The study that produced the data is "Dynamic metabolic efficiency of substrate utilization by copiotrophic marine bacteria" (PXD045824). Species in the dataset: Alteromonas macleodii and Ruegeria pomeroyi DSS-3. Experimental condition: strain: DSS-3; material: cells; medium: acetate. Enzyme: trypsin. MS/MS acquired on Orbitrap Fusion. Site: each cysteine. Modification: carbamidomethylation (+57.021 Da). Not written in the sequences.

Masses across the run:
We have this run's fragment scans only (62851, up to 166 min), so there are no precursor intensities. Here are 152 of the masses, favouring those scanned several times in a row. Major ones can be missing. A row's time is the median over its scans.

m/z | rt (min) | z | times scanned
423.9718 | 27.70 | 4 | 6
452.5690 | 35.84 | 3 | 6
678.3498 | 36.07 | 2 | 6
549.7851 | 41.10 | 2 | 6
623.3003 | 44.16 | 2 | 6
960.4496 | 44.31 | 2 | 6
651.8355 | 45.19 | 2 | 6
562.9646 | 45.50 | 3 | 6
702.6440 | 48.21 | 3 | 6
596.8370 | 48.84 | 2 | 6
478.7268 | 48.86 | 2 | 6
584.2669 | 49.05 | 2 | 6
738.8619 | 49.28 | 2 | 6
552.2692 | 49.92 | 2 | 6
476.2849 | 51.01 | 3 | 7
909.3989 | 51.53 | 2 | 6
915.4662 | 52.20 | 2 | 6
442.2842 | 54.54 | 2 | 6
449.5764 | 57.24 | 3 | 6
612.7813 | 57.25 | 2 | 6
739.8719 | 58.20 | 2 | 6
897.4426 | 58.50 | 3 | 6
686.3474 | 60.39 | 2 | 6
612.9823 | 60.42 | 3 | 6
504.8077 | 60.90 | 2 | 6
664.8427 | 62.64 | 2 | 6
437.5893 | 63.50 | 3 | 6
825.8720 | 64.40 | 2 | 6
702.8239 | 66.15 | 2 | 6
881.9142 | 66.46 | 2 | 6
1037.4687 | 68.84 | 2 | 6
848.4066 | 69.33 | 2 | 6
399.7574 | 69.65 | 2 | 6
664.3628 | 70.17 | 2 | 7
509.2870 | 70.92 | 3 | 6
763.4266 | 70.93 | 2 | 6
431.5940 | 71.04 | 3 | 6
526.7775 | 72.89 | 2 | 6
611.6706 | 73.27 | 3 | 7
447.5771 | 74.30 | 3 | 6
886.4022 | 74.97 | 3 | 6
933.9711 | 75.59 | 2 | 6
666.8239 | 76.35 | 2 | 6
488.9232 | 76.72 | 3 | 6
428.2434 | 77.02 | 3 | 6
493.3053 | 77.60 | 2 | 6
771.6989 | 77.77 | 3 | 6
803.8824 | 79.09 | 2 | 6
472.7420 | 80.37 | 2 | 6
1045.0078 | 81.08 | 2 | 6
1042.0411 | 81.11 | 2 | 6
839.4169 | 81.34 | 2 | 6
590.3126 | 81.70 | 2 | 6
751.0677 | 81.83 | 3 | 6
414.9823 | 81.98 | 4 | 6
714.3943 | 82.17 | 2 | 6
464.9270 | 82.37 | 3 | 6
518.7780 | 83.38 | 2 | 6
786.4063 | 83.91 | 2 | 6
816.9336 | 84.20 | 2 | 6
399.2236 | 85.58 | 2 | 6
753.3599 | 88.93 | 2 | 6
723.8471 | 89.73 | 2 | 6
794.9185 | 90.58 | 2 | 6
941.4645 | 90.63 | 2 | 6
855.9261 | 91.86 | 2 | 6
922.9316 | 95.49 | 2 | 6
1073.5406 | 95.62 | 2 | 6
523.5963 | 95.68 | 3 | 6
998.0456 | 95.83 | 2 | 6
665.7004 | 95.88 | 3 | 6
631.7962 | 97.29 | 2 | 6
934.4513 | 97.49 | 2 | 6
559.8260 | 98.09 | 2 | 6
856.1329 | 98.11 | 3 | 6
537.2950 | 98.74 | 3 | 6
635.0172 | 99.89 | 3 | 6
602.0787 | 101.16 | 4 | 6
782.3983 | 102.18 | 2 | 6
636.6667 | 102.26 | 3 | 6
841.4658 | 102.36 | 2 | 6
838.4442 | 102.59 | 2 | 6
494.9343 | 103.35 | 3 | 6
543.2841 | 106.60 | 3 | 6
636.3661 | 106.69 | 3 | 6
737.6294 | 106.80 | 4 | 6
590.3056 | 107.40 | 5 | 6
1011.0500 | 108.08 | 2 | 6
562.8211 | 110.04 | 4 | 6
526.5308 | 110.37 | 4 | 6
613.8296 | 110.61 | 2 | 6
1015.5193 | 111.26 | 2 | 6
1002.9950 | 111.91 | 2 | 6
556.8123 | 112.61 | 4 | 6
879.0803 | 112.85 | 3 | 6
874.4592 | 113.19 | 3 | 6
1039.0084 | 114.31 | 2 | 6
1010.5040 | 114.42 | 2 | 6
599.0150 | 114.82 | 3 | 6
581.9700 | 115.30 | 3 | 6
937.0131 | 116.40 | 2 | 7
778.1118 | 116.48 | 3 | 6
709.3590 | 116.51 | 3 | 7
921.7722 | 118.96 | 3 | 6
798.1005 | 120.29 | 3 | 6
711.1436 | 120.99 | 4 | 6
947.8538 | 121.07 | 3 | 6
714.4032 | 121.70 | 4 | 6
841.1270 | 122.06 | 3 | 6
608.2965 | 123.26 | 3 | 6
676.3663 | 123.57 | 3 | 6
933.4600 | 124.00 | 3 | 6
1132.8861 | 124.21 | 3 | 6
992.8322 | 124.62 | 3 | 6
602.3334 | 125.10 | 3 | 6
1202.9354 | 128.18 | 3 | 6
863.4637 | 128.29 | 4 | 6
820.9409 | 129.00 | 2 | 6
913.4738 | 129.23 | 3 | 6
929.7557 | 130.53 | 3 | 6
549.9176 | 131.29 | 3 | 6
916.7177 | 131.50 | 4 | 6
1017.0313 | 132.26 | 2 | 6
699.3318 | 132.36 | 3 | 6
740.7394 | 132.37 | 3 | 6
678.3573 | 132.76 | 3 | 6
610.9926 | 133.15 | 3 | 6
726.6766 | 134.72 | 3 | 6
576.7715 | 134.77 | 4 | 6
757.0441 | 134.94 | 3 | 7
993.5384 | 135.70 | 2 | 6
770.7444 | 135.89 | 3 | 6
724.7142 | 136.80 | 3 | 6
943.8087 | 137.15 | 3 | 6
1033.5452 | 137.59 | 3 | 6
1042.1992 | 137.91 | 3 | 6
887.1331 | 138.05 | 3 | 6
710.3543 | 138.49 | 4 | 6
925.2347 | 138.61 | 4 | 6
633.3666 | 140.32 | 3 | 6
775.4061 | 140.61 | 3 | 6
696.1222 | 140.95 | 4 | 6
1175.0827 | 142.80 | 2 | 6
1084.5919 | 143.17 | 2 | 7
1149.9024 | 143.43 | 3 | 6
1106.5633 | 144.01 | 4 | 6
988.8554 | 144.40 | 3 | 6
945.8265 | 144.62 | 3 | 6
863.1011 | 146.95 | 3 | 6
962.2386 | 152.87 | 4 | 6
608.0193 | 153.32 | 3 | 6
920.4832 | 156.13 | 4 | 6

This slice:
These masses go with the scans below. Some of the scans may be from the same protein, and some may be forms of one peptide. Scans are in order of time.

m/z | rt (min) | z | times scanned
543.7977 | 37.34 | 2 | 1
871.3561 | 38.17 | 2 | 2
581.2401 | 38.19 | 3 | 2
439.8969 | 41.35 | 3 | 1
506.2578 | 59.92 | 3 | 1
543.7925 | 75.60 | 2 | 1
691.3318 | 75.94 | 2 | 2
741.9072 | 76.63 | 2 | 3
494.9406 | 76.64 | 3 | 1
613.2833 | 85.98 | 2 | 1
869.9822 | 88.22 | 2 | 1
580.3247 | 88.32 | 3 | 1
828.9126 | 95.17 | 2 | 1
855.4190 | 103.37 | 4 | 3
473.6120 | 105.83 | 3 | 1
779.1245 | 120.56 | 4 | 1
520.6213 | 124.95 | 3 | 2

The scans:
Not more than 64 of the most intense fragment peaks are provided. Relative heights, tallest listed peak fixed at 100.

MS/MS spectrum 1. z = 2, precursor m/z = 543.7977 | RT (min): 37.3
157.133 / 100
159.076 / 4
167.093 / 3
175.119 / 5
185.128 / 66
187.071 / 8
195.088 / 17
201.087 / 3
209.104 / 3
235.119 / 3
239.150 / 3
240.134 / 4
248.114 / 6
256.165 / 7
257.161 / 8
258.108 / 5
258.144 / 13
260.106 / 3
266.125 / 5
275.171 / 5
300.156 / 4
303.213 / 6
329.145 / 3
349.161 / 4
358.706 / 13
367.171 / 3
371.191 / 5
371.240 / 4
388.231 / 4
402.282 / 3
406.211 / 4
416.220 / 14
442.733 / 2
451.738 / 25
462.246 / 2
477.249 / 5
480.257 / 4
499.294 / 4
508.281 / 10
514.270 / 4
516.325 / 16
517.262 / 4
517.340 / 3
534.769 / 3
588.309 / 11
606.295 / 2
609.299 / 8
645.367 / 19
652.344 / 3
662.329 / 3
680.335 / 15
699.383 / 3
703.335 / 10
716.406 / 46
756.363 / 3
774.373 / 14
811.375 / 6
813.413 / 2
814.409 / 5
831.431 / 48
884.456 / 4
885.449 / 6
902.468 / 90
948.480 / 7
Fragment assignments:
  303.213 y2 +RK
  402.282 y3 +V
  516.325 y4 +N
  645.367 y5 +E
  716.406 y6 +A
  358.706 y6^2+
  831.431 y7 +D
  416.220 y7^2+
  902.468 y8 +A
  451.738 y8^2+
  508.281 y9^2+ +L
  185.128 b2 +AL
  256.165 b3 +A
  371.191 b4 +D
  499.294 y4-NH3
  699.383 y6-NH3
  813.413 y7-H2O
  814.409 y7-NH3
  884.456 y8-H2O
  885.449 y8-NH3
  442.733 y8-H2O^2+
  157.133 a2
  159.076 int. AD-CO
  187.071 int. AD
  201.087 int. AE
  258.108 int. ADA
  300.156 int. LAD
Leading candidate: ALADAENVRK
Match confidence: near certain
Lower-ranked matches: -
Probably co-isolated: HGATIEAMQK (2+), giving b2 195.088, b3 266.125, y2 275.171, b4 367.171, y3 406.211, y4 477.249, b5 480.257, y5 606.295, b6 609.299, b7 680.335, b8 811.375, y9 948.480

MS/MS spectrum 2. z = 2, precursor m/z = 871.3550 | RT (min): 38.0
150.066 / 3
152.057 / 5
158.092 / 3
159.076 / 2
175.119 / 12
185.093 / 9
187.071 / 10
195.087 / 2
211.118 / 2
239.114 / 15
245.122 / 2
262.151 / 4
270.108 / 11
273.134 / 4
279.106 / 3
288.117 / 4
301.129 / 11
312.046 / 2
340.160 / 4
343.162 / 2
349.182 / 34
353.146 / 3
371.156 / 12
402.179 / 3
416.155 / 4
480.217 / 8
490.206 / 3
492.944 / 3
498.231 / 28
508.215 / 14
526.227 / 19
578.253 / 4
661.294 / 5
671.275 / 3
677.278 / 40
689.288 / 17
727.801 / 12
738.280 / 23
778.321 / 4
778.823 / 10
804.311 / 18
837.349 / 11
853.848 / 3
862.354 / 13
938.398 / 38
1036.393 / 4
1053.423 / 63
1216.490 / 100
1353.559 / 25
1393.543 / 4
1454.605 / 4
Fragment assignments:
  175.119 y1 +R
  262.151 y2 +S
  349.182 y3 +S
  578.253 y5 +ND
  738.280 y6 +C
  837.349 y7 +V
  938.398 y8 +T
  1053.423 y9 +D
  1216.490 y10 +Y
  1353.559 y11 +H
  677.278 y11^2+
  1454.605 y12 +T
  727.801 y12^2+
  778.321 y13^2+ +T
  187.071 b2 +GE
  288.117 b3 +T
  526.227 b5 +TH
  689.288 b6 +Y
  804.311 b7 +D
  1393.543 b12
  158.092 y1-NH3
  245.122 y2-NH3
  1036.393 y9-NH3
  270.108 b3-H2O
  371.156 b4-H2O
  508.215 b5-H2O
  671.275 b6-H2O
  159.076 a2
  498.231 a5
  661.294 a6
  862.354 precursor-H2O^2+
  211.118 int. TH-CO
  239.114 int. TH
  273.134 int. HY-CO
  301.129 int. HY
  340.160 int. TTH
  402.179 int. THY
  416.155 int. HYD
Leading candidate: GETTHYDTVCNDSSR
Match confidence: near certain
Lower-ranked matches: -

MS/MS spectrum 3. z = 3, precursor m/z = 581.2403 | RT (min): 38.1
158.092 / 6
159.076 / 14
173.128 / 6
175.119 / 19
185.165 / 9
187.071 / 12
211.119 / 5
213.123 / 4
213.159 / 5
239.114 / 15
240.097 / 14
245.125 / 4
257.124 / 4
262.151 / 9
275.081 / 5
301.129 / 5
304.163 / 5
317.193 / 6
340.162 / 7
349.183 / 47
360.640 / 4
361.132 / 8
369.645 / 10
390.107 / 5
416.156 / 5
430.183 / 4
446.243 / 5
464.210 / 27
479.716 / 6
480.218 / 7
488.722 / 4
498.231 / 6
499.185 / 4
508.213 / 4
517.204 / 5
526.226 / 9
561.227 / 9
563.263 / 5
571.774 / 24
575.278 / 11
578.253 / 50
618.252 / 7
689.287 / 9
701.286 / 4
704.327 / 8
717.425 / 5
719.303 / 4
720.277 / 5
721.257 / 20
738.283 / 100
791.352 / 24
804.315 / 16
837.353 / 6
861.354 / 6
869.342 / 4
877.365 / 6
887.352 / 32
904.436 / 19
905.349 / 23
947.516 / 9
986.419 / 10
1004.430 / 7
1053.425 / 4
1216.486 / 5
Same neutral mass as scan 2, at another charge and at about the same time. Shared peaks include that scan's y1, y2, y3, y5, y6, y7, y9 and y10.
Fragment assignments:
  175.119 y1 +R
  262.151 y2 +S
  349.183 y3 +S
  464.210 y4 +D
  578.253 y5 +N
  738.283 y6 +C
  369.645 y6^2+
  837.353 y7 +V
  1053.425 y9 +DT
  1216.486 y10 +Y
  187.071 b2 +GE
  526.226 b5 +TTH
  689.287 b6 +Y
  804.315 b7 +D
  1004.430 b9 +TV
  158.092 y1-NH3
  245.125 y2-NH3
  561.227 y5-NH3
  720.277 y6-H2O
  721.257 y6-NH3
  360.640 y6-H2O^2+
  361.132 y6-NH3^2+
  508.213 b5-H2O
  887.352 b8-H2O
  986.419 b9-H2O
  159.076 a2
  498.231 a5
  211.119 int. TH-CO
  239.114 int. TH
  275.081 int. CN
  301.129 int. HY
  340.162 int. TTH
  390.107 int. CND
  416.156 int. HYD
  517.204 int. THYD
Leading candidate: GETTHYDTVCNDSSR
Match confidence: near certain
Lower-ranked matches: -

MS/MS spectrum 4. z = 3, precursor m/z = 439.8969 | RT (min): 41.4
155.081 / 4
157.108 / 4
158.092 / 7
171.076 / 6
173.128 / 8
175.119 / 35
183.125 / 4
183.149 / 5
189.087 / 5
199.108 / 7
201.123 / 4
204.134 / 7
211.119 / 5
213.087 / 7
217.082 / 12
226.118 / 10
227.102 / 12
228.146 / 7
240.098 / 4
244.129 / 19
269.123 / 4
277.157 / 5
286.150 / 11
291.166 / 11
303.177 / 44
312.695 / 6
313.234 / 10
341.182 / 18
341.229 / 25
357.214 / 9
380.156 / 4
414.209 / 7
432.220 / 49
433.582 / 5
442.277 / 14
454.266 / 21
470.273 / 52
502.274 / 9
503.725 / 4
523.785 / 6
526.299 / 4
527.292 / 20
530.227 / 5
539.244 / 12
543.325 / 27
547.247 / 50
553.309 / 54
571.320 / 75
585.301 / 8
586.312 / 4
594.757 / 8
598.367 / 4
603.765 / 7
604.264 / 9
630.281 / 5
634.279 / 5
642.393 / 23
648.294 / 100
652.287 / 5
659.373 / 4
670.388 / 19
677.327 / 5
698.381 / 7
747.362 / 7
Fragment assignments:
  175.119 y1 +R
  303.177 y2 +Q
  432.220 y3 +E
  547.247 y4 +D
  648.294 y5 +T
  747.362 y6 +V
  228.146 b2 +RA
  341.229 b3 +L
  470.273 b4 +E
  571.320 b5 +T
  670.388 b6 +V
  157.108 y1-H2O
  158.092 y1-NH3
  286.150 y2-NH3
  414.209 y3-H2O
  630.281 y5-H2O
  211.119 b2-NH3
  553.309 b5-H2O
  277.157 b5-H2O^2+
  313.234 a3
  442.277 a4
  543.325 a5
  642.393 a6
  173.128 int. TV-CO
  189.087 int. TD-CO
  201.123 int. TV
  217.082 int. TD
Leading candidate: RALETVTDEQR
Match confidence: near certain
Lower-ranked matches: -

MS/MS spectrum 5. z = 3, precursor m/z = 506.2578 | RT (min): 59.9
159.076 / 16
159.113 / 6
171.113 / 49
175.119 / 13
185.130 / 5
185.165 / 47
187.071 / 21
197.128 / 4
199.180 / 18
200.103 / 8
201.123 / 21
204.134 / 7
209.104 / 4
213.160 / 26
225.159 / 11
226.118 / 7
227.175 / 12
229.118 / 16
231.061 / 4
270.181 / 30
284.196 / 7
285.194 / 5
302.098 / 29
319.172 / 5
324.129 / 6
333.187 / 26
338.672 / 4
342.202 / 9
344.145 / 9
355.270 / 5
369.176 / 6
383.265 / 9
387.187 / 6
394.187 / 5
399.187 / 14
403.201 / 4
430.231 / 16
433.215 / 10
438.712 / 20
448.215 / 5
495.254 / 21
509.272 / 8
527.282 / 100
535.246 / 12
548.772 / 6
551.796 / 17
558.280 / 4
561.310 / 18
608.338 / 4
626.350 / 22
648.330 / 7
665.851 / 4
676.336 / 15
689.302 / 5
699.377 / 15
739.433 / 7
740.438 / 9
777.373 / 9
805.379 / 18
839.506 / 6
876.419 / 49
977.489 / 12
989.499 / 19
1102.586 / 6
Fragment assignments:
  175.119 y1 +R
  319.172 y3 +GS
  433.215 y4 +N
  561.310 y5 +K
  676.336 y6 +D
  338.672 y6^2+
  805.379 y7 +E
  876.419 y8 +A
  438.712 y8^2+
  989.499 y9 +L
  495.254 y9^2+
  1102.586 y10 +L
  551.796 y10^2+
  608.338 y11^2+ +I
  665.851 y12^2+ +D
  187.071 b2 +AD
  302.098 b3 +D
  394.187 y7-H2O^2+
  159.076 a2
  342.202 int. DIL
  344.145 int. DDI
Leading candidate: ADDILLAEDKNGSR
Match confidence: near certain
Lower-ranked matches: -
Probably co-isolated: VAVIVPPEGK (2+), giving b2 171.113, y2 204.134, b3 270.181, b4 383.265, y4 430.231, y5 527.282, y6 626.350, y7 739.433

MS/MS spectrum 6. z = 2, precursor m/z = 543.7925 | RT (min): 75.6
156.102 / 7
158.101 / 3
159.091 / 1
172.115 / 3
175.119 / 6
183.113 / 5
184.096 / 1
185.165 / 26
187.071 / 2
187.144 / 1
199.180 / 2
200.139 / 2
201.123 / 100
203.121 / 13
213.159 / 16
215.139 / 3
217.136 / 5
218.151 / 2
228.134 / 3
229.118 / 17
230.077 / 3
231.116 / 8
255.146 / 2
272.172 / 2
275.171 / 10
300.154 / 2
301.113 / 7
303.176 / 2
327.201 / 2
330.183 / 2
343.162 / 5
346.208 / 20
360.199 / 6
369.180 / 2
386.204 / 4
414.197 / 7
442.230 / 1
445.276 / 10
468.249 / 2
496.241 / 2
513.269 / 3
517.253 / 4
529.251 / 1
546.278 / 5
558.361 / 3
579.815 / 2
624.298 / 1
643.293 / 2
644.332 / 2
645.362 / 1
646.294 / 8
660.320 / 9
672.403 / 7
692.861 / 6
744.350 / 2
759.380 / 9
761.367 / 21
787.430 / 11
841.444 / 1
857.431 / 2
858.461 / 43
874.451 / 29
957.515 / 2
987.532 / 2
Fragment assignments:
  218.151 y2 +AK
  275.171 y3 +G
  346.208 y4 +A
  445.276 y5 +V
  558.361 y6 +L
  672.403 y7 +N
  787.430 y8 +D
  858.461 y9 +A
  229.118 b2 +DI
  300.154 b3 +A
  200.139 y2-H2O
  841.444 y9-NH3
  624.298 b6-H2O
  201.123 a2
  187.071 int. AD
  228.134 int. NL
  230.077 int. DN
  301.113 int. ADN
  327.201 int. NLV
  343.162 int. DNL
  414.197 int. IADN
  442.230 int. DNLV
Leading candidate: DIADNLVAGAK
Match confidence: near certain
Lower-ranked matches: -
Probably co-isolated: VIITNWGGAR (2+), giving y1 175.119, b2 213.159, y3 303.176, y4 360.199, y5 546.278, y6 660.320, y7 761.367, y8 874.451, y9 987.532

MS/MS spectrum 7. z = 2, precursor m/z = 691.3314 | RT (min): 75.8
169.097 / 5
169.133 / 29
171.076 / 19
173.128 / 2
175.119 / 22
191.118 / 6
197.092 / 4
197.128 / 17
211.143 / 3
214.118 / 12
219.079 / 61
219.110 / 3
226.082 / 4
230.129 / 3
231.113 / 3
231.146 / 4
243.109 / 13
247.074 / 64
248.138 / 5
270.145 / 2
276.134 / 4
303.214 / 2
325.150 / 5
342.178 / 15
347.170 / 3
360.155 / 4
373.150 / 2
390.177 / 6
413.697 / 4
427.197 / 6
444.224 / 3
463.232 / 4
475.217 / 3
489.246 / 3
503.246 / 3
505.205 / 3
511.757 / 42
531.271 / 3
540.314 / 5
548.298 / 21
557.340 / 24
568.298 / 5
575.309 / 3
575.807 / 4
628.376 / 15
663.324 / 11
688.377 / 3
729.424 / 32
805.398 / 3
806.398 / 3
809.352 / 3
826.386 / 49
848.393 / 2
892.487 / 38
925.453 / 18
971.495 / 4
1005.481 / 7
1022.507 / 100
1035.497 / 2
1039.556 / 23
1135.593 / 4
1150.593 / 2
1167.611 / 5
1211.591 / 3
Fragment assignments:
  175.119 y1 +R
  303.214 y2 +K
  548.298 y4 +NM
  663.324 y5 +D
  826.386 y6 +Y
  413.697 y6^2+
  925.453 y7 +V
  463.232 y7^2+
  1022.507 y8 +P
  511.757 y8^2+
  1135.593 y9 +L
  568.298 y9^2+
  247.074 b2 +DM
  360.155 b3 +L
  531.271 y4-NH3
  1005.481 y8-NH3
  503.246 y8-NH3^2+
  219.079 a2
  169.133 int. PV-CO
  197.128 int. PV
  211.143 int. LP
  475.217 int. PVYD
Leading candidate: DMLPVYDNMKR
Match confidence: near certain
Lower-ranked matches: -
Probably co-isolated: VNQFYTAPTAIR (2+), giving b2 214.118, b3 342.178, b4 489.246, y5 557.340, y6 628.376, y7 729.424, y8 892.487, y9 1039.556, y10 1167.611

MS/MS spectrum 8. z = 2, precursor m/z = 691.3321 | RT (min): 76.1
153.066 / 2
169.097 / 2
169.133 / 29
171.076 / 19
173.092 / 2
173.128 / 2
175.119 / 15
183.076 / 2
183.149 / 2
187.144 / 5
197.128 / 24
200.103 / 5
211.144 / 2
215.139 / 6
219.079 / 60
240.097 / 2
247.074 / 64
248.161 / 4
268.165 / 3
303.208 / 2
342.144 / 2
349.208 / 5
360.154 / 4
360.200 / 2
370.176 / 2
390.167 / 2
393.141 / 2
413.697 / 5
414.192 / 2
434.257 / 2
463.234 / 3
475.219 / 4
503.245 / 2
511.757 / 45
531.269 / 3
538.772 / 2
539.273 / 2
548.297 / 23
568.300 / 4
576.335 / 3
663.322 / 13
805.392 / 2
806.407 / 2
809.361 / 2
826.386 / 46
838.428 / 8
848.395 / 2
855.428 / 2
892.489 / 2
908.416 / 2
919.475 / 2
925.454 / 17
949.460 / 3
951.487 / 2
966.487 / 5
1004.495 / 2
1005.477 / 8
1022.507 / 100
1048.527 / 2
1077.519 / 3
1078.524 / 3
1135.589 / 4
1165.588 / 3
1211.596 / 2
Same precursor as scan 7 and at about the same time. Shared peaks include that scan's y6, y6^2+, y7, y7^2+, y8, y8^2+, y9 and y9^2+.
Fragment assignments:
  175.119 y1 +R
  434.257 y3 +MK
  548.297 y4 +N
  663.322 y5 +D
  826.386 y6 +Y
  413.697 y6^2+
  925.454 y7 +V
  463.234 y7^2+
  1022.507 y8 +P
  511.757 y8^2+
  1135.589 y9 +L
  568.300 y9^2+
  247.074 b2 +DM
  360.154 b3 +L
  531.269 y4-NH3
  809.361 y6-NH3
  1004.495 y8-H2O
  1005.477 y8-NH3
  503.245 y8-NH3^2+
  342.144 b3-H2O
  219.079 a2
  169.133 int. PV-CO
  183.149 int. LP-CO
  197.128 int. PV
  211.144 int. LP
  393.141 int. YDN
  475.219 int. PVYD
Leading candidate: DMLPVYDNMKR
Match confidence: near certain
Lower-ranked matches: -
Probably co-isolated: LTAQQFDNLTTK (2+), giving b2 215.139, y2 248.161, y3 349.208, y5 576.335, y7 838.428, y8 966.487, y10 1165.588

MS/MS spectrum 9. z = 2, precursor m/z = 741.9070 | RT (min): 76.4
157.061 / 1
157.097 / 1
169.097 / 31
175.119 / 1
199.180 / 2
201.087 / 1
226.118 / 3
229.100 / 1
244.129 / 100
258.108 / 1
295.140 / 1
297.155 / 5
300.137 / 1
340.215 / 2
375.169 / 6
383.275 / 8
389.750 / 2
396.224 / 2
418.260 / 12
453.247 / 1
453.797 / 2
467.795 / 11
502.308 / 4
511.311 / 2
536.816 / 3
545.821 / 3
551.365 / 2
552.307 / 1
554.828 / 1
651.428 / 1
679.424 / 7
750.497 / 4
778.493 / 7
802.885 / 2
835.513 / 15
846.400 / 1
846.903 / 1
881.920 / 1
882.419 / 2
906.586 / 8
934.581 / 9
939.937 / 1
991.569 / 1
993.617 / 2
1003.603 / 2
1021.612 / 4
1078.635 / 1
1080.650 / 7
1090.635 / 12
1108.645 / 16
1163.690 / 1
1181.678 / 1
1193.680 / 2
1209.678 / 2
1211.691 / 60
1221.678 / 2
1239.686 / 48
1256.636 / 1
Fragment assignments:
  244.129 y3 +PAG
  375.169 y4 +M
  1256.636 y13
  383.275 b3 +LLR
  551.365 b5 +PA
  679.424 b6 +Q
  778.493 b7 +V
  389.750 b7^2+
  835.513 b8 +G
  418.260 b8^2+
  934.581 b9 +V
  467.795 b9^2+
  1021.612 b10 +S
  511.311 b10^2+
  1108.645 b11 +S
  554.828 b11^2+
  1239.686 b12 +M
  226.118 y3-H2O
  1003.603 b10-H2O
  502.308 b10-H2O^2+
  1090.635 b11-H2O
  545.821 b11-H2O^2+
  1221.678 b12-H2O
  199.180 a2
  651.428 a6
  750.497 a7
  906.586 a9
  993.617 a10
  1080.650 a11
  1211.691 a12
  157.097 int. VG
  169.097 int. PA
  229.100 int. MP
  297.155 int. PAQ
  300.137 int. MPA
  396.224 int. PAQV
  453.247 int. PAQVG
Leading candidate: LLRPAQVGVSSMPAG
Match confidence: near certain
Lower-ranked matches: -

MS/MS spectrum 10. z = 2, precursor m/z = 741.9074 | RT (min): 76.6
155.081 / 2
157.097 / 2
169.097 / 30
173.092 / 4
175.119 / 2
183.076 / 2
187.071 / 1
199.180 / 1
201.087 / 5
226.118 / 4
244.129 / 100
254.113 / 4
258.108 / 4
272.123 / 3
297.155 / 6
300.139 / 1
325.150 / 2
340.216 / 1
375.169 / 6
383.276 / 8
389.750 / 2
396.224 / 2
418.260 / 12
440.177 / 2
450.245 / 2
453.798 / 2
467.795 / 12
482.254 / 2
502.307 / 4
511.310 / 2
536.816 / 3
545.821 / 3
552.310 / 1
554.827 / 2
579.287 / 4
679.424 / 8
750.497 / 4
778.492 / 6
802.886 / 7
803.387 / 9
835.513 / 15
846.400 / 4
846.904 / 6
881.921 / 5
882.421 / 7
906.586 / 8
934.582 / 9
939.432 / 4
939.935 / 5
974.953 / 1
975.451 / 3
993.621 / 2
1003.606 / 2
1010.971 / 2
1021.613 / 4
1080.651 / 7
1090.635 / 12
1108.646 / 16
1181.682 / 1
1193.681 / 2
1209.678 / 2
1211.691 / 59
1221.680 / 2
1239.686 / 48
The same precursor as scan 9 and at about the same time. The peaks in common include scan 9's b9^2+, b10, b10^2+, b11, b11^2+, b12, y3 and y4.
Fragment assignments:
  244.129 y3 +PAG
  375.169 y4 +M
  383.276 b3 +LLR
  679.424 b6 +PAQ
  778.492 b7 +V
  389.750 b7^2+
  835.513 b8 +G
  418.260 b8^2+
  934.582 b9 +V
  467.795 b9^2+
  1021.613 b10 +S
  511.310 b10^2+
  1108.646 b11 +S
  554.827 b11^2+
  1239.686 b12 +M
  226.118 y3-H2O
  1003.606 b10-H2O
  502.307 b10-H2O^2+
  1090.635 b11-H2O
  545.821 b11-H2O^2+
  1221.680 b12-H2O
  199.180 a2
  750.497 a7
  906.586 a9
  993.621 a10
  1080.651 a11
  1211.691 a12
  157.097 int. VG
  169.097 int. PA
  297.155 int. PAQ
  300.139 int. MPA
  396.224 int. PAQV
  552.310 int. PAQVGV
Leading candidate: LLRPAQVGVSSMPAG
Match confidence: near certain
Lower-ranked matches: -

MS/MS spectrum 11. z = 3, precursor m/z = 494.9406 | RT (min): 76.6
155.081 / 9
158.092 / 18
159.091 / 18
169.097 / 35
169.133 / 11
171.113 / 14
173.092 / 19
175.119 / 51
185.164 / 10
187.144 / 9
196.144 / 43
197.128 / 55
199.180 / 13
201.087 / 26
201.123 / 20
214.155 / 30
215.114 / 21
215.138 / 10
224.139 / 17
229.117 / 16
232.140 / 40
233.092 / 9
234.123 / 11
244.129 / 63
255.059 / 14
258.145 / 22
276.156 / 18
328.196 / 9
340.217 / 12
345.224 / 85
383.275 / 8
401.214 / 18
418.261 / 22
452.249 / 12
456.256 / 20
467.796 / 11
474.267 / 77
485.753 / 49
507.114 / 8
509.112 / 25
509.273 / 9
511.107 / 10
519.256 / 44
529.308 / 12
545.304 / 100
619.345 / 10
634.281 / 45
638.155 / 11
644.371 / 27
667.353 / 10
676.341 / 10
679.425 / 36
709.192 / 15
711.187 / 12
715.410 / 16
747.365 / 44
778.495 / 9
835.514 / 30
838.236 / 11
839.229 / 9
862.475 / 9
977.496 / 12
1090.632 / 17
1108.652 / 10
Same neutral mass as scan 10, in a different charge state and at about the same time. Recurring here: scan 10's b3, b6, b7, b8, b8^2+, b9^2+, b11 and y3.
Fragment assignments:
  244.129 y3 +PAG
  383.275 b3 +LLR
  679.425 b6 +PAQ
  340.217 b6^2+
  778.495 b7 +V
  835.514 b8 +G
  418.261 b8^2+
  467.796 b9^2+ +V
  1108.652 b11 +SS
  1090.632 b11-H2O
  199.180 a2
Leading candidate: LLRPAQVGVSSMPAG
Match confidence: near certain
Lower-ranked matches: -

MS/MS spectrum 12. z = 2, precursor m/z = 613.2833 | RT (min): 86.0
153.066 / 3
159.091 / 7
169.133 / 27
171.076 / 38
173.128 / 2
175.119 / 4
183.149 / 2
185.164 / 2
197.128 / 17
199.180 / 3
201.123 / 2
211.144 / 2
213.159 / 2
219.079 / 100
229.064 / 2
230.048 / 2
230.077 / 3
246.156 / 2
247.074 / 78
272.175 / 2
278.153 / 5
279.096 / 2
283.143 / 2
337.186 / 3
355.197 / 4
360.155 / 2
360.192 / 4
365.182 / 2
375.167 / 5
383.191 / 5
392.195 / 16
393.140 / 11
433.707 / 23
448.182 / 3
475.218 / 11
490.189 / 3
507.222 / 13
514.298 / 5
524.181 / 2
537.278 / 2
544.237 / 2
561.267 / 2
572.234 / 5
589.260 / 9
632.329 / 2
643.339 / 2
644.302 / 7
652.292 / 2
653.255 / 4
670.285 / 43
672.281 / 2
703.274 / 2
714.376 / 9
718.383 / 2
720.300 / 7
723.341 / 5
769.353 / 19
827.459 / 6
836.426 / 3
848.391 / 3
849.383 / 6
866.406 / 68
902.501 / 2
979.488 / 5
Relative to scan 7, the neutral mass is about 156.10 Da lighter. Shared peaks include that scan's b2 and b3. Shifted by that mass: scan 7's y4 to 392.195 (y3 here), y5 to 507.222 (y4 here), y6 to 670.285 (y5 here), y7 to 769.353 (y6 here), y8 to 866.406 (y7 here).
Fragment assignments:
  278.153 y2 +MK
  392.195 y3 +N
  507.222 y4 +D
  670.285 y5 +Y
  769.353 y6 +V
  866.406 y7 +P
  433.707 y7^2+
  979.488 y8 +L
  247.074 b2 +DM
  360.155 b3 +L
  375.167 y3-NH3
  653.255 y5-NH3
  848.391 y7-H2O
  849.383 y7-NH3
  229.064 b2-H2O
  219.079 a2
  169.133 int. PV-CO
  183.149 int. LP-CO
  197.128 int. PV
  211.144 int. LP
  230.077 int. DN
  279.096 int. YD
  360.192 int. PVY
  393.140 int. YDN
  475.218 int. PVYD
  524.181 int. YDNM
  589.260 int. PVYDN
  720.300 int. PVYDNM
Leading candidate: DMLPVYDNMK
Match confidence: near certain
Lower-ranked matches: -

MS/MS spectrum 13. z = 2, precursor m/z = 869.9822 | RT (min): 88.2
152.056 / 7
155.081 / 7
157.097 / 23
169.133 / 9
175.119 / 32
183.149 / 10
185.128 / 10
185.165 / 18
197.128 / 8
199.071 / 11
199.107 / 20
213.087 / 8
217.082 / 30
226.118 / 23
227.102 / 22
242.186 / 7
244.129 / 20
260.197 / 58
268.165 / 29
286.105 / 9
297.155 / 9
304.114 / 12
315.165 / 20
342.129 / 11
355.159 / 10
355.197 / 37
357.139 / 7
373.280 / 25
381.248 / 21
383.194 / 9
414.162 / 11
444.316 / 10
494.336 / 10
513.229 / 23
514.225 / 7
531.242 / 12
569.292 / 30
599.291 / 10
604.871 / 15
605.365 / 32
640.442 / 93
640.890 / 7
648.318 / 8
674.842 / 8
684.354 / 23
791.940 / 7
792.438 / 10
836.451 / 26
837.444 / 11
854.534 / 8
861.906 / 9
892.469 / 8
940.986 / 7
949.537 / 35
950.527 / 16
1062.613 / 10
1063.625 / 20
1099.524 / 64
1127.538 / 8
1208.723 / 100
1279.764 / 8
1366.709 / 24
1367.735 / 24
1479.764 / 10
Fragment assignments:
  260.197 y2 +LK
  373.280 y3 +L
  444.316 y4 +A
  640.442 y6 +PV
  854.534 y8 +VD
  1208.723 y11 +PEK
  604.871 y11^2+
  1279.764 y12 +A
  791.940 y15^2+ +SES
  157.097 b2 +GV
  244.129 b3 +S
  531.242 b6 +ESA
  1099.524 b11
  648.318 b13^2+ +PV
  1479.764 b15 +AL
  242.186 y2-H2O
  226.118 b3-H2O
  355.159 b4-H2O
  513.229 b6-H2O
  674.842 b14-H2O^2+
  169.133 int. PV-CO
  185.128 int. AL
  197.128 int. PV
  199.071 int. SE-H2O
  199.107 int. PE-CO
  213.087 int. DP
  217.082 int. SE
  227.102 int. PE
  268.165 int. PVA
  286.105 int. SES-H2O
  304.114 int. SES
  355.197 int. PEK
  381.248 int. PVAL
  383.194 int. DPVA
  494.336 int. PVALL
  569.292 int. PEKVD
  792.438 y15^2+ 13C
Leading candidate: GVSESAPEKVDPVALLK
Match confidence: near certain
Lower-ranked matches: -

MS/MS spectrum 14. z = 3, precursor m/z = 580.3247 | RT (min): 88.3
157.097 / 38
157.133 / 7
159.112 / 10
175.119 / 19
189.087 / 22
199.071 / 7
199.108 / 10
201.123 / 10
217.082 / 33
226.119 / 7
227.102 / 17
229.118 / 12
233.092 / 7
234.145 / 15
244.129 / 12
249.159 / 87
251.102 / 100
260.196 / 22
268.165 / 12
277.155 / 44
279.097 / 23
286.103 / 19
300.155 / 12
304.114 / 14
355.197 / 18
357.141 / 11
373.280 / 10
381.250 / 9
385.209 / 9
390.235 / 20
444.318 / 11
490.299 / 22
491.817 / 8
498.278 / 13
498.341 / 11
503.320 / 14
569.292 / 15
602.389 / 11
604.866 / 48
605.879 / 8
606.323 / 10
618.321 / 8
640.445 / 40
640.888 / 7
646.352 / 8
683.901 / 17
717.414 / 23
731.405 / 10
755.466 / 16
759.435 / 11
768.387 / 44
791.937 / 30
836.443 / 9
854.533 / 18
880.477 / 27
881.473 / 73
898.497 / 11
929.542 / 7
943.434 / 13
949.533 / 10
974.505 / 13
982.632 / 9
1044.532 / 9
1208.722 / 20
The same neutral mass as scan 13, at another charge and at about the same time. Shared peaks include scan 13's y2, y3, y4, y6, y8, y11, y11^2+ and y15^2+.
Fragment assignments:
  260.196 y2 +LK
  373.280 y3 +L
  444.318 y4 +A
  640.445 y6 +PV
  755.466 y7 +D
  854.533 y8 +V
  982.632 y9 +K
  491.817 y9^2+
  1208.722 y11 +PE
  604.866 y11^2+
  683.901 y13^2+ +SA
  791.937 y15^2+ +SE
  157.097 b2 +GV
  244.129 b3 +S
  226.119 b3-H2O
  268.165 int. PVA
  286.103 int. SES-H2O
  304.114 int. SES
  355.197 int. PEK
  381.250 int. PVAL
  569.292 int. PEKVD
Leading candidate: GVSESAPEKVDPVALLK
Match confidence: near certain
Lower-ranked matches: -
Probably co-isolated: DYYDVLGVSK (2+), giving y2 234.145, b2 279.097, y4 390.235, y5 503.320, y6 602.389, y7 717.414, y8 880.477

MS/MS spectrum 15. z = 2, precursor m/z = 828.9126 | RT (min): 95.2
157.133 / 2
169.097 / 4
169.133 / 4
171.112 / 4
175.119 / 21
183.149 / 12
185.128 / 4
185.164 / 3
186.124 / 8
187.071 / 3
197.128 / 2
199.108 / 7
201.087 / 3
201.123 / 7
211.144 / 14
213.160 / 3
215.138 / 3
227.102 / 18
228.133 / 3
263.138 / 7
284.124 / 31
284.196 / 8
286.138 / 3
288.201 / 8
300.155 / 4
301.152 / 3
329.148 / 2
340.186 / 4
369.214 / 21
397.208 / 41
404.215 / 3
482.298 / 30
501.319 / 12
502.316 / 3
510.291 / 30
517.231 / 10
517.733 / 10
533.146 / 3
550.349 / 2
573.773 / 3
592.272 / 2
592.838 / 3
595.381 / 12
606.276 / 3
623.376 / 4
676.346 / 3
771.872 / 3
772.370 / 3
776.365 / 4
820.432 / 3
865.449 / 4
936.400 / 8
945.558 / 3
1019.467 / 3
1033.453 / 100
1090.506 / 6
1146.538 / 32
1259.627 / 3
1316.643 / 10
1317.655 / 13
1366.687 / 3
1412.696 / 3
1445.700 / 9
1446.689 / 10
Fragment assignments: none made
Leading candidate: unidentified
Several fragments fit a peptide of similar m/z: LPEGILPCCDVINR (2+), giving y1 175.119, b2 211.144, b3 340.186, b4 397.208, b5 510.291, b6 623.376, y7 936.400, y8 1033.453, y9 1146.538, y10 1259.627, y11 1316.643

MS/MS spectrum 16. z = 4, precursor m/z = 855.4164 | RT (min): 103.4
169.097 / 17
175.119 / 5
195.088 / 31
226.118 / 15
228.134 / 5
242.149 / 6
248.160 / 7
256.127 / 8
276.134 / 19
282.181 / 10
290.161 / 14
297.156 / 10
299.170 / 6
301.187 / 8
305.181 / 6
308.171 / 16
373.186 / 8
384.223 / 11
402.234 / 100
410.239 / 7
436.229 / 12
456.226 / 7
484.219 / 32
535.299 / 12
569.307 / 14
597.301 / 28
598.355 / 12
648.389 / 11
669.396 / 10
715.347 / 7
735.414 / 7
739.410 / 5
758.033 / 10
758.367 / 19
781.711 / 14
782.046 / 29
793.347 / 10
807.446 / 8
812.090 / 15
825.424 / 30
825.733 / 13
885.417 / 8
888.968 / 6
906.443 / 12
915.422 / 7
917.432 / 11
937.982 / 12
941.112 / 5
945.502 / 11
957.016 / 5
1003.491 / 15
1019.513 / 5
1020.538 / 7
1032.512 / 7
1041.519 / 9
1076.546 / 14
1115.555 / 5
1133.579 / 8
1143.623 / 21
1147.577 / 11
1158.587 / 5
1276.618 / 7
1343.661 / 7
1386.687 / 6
Fragment assignments:
  248.160 y2 +TK
  305.181 y3 +G
  402.234 y4 +P
  598.355 y6 +PV
  669.396 y7 +A
  945.502 y9 +FE
  1076.546 y10 +M
  1147.577 y11 +A
  1276.618 y12 +E
  885.417 y16^2+
  195.088 b2 +HG
  308.171 b3 +I
  436.229 b4 +Q
  535.299 b5 +V
  648.389 b6 +L
  735.414 b7 +S
  825.424 b15^2+
  937.982 b17^2+ +PQ
  1003.491 b18^2+ +M
  758.033 b20^3+ +HE
  781.711 b21^3+ +A
  917.432 b24^3+ +MFE
  941.112 b25^3+ +A
  384.223 y4-H2O
  242.149 y5-H2O^2+
  290.161 b3-H2O
  169.097 int. AP
  228.134 int. QV
  256.127 int. PGT
  299.170 int. GIQ
  758.367 b20^3+ 13C
  782.046 b21^3+ 13C
Leading candidate: HGIQVLSPQVGDRFDPQMHEAMFEAPVPGTK
Match confidence: very likely
Lower-ranked matches: -
Probably co-isolated: GAPALACGNTMVFKPSETTPLSALK (3+), giving b3 226.118, b4 297.156, b5 410.239, y11 1143.623

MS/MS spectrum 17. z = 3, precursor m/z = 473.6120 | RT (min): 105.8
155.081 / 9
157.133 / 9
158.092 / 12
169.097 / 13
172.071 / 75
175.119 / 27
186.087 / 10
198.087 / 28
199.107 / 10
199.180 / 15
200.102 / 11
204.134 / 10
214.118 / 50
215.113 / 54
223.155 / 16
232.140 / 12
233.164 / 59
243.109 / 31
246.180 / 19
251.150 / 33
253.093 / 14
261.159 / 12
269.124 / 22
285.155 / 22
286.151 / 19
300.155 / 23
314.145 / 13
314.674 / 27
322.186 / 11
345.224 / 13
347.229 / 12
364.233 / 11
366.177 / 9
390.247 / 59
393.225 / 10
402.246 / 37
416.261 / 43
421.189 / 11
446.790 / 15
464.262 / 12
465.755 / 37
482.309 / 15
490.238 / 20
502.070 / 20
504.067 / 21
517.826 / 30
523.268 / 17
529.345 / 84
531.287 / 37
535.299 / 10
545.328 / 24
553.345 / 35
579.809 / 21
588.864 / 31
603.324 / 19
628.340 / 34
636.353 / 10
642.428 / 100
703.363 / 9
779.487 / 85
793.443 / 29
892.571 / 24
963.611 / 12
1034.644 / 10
Fragment assignments:
  175.119 y1 +R
  232.140 y2 +G
  345.224 y3 +L
  416.261 y4 +A
  529.345 y5 +I
  642.428 y6 +L
  779.487 y7 +H
  390.247 y7^2+
  892.571 y8 +L
  446.790 y8^2+
  963.611 y9 +A
  482.309 y9^2+
  1034.644 y10 +A
  517.826 y10^2+
  553.345 y11^2+ +A
  588.864 y12^2+ +A
  172.071 b3 +GGG
  243.109 b4 +A
  314.145 b5 +A
  158.092 y1-NH3
  215.113 y2-NH3
  286.151 a5
  186.087 int. GGA
  200.102 int. GAA
  214.118 int. AAA
  223.155 int. LH-CO
  251.150 int. LH
  285.155 int. AAAA
  322.186 int. ALH
  364.233 int. LHL
  393.225 int. AALH
Leading candidate: GGGAAAAALHLIALGR
Match confidence: near certain
Lower-ranked matches: -
Probably co-isolated: FLCLLAAPEGVAR (3+), giving b2 261.159, y4 402.246, b3 421.189, y5 531.287, y6 628.340

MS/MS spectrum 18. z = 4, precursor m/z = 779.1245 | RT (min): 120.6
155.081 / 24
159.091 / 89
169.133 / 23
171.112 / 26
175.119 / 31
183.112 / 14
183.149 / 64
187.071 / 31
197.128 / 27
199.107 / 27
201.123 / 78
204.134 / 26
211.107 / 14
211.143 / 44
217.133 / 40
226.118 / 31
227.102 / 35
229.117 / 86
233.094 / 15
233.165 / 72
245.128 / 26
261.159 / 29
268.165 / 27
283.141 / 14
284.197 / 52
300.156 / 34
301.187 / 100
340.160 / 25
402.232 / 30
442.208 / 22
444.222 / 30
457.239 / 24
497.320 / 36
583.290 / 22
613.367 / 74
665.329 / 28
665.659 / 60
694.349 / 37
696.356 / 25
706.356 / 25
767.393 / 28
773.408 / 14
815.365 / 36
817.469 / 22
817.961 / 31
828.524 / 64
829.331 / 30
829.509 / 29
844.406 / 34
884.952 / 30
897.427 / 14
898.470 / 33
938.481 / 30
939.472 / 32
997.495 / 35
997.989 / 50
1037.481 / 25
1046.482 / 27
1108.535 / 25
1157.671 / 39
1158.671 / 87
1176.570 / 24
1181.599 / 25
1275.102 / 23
Fragment assignments: none made
Leading candidate: unknown

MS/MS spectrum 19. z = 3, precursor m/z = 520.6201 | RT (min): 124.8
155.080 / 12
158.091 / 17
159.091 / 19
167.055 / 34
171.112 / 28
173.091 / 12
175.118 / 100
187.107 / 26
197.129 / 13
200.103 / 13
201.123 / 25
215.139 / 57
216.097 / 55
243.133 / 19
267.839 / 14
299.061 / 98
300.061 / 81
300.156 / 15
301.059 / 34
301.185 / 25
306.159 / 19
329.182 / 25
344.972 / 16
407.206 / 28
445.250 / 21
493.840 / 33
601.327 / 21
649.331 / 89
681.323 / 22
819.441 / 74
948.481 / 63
Fragment assignments:
  175.118 y1 +R
  306.159 y2 +M
  407.206 y3 +T
  649.331 y5 +EL
  819.441 y7 +GI
  948.481 y8 +E
  171.112 b2 +AV
  158.091 y1-NH3
  216.097 int. SGA
  300.156 int. IEG
  329.182 int. SGAL
Leading candidate: AVSGALIEGIELTMR
Match confidence: near certain
Lower-ranked matches: -

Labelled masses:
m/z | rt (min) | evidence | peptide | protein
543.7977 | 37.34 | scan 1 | ALADAENVRK | grpE
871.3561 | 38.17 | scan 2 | GETTHYDTVCNDSSR | ribH-2
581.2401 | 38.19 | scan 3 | GETTHYDTVCNDSSR | ribH-2
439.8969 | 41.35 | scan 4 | RALETVTDEQR | grpE
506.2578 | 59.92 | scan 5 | ADDILLAEDKNGSR | ribH-2
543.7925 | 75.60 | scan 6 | DIADNLVAGAK | ribH-2
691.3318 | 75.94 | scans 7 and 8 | DMLPVYDNMKR | grpE
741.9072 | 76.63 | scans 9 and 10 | LLRPAQVGVSSMPAG | grpE
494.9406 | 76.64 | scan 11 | LLRPAQVGVSSMPAG | grpE
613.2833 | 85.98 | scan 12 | DMLPVYDNMK | grpE
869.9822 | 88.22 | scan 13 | GVSESAPEKVDPVALLK | histidine kinase (Q5LRF6)
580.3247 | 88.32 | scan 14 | GVSESAPEKVDPVALLK | histidine kinase (Q5LRF6)
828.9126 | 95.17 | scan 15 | unknown | -
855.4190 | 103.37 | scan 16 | HGIQVLSPQVGDRFDPQMHEAMFEAPVPGTK | grpE
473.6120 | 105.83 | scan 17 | GGGAAAAALHLIALGR | ribH-2
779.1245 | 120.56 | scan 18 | unknown | -
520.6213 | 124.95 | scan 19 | AVSGALIEGIELTMR | grpE

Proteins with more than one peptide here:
- Scans 1, 4, 7, 8, 9, 10, 11, 12, 16 and 19: 7 peptides of Protein GrpE (grpE, Q5LWF4). These scans cover residues 52-61, 81-116, 125-155 and 173-187 of its 187 residues.
- Scans 2, 3, 5, 6 and 17: 4 peptides of 6,7-dimethyl-8-ribityllumazine synthase (ribH-2, Q5LSK5). These scans cover residues 31-41, 87-101, 138-153 and 168-181 of its 183 residues.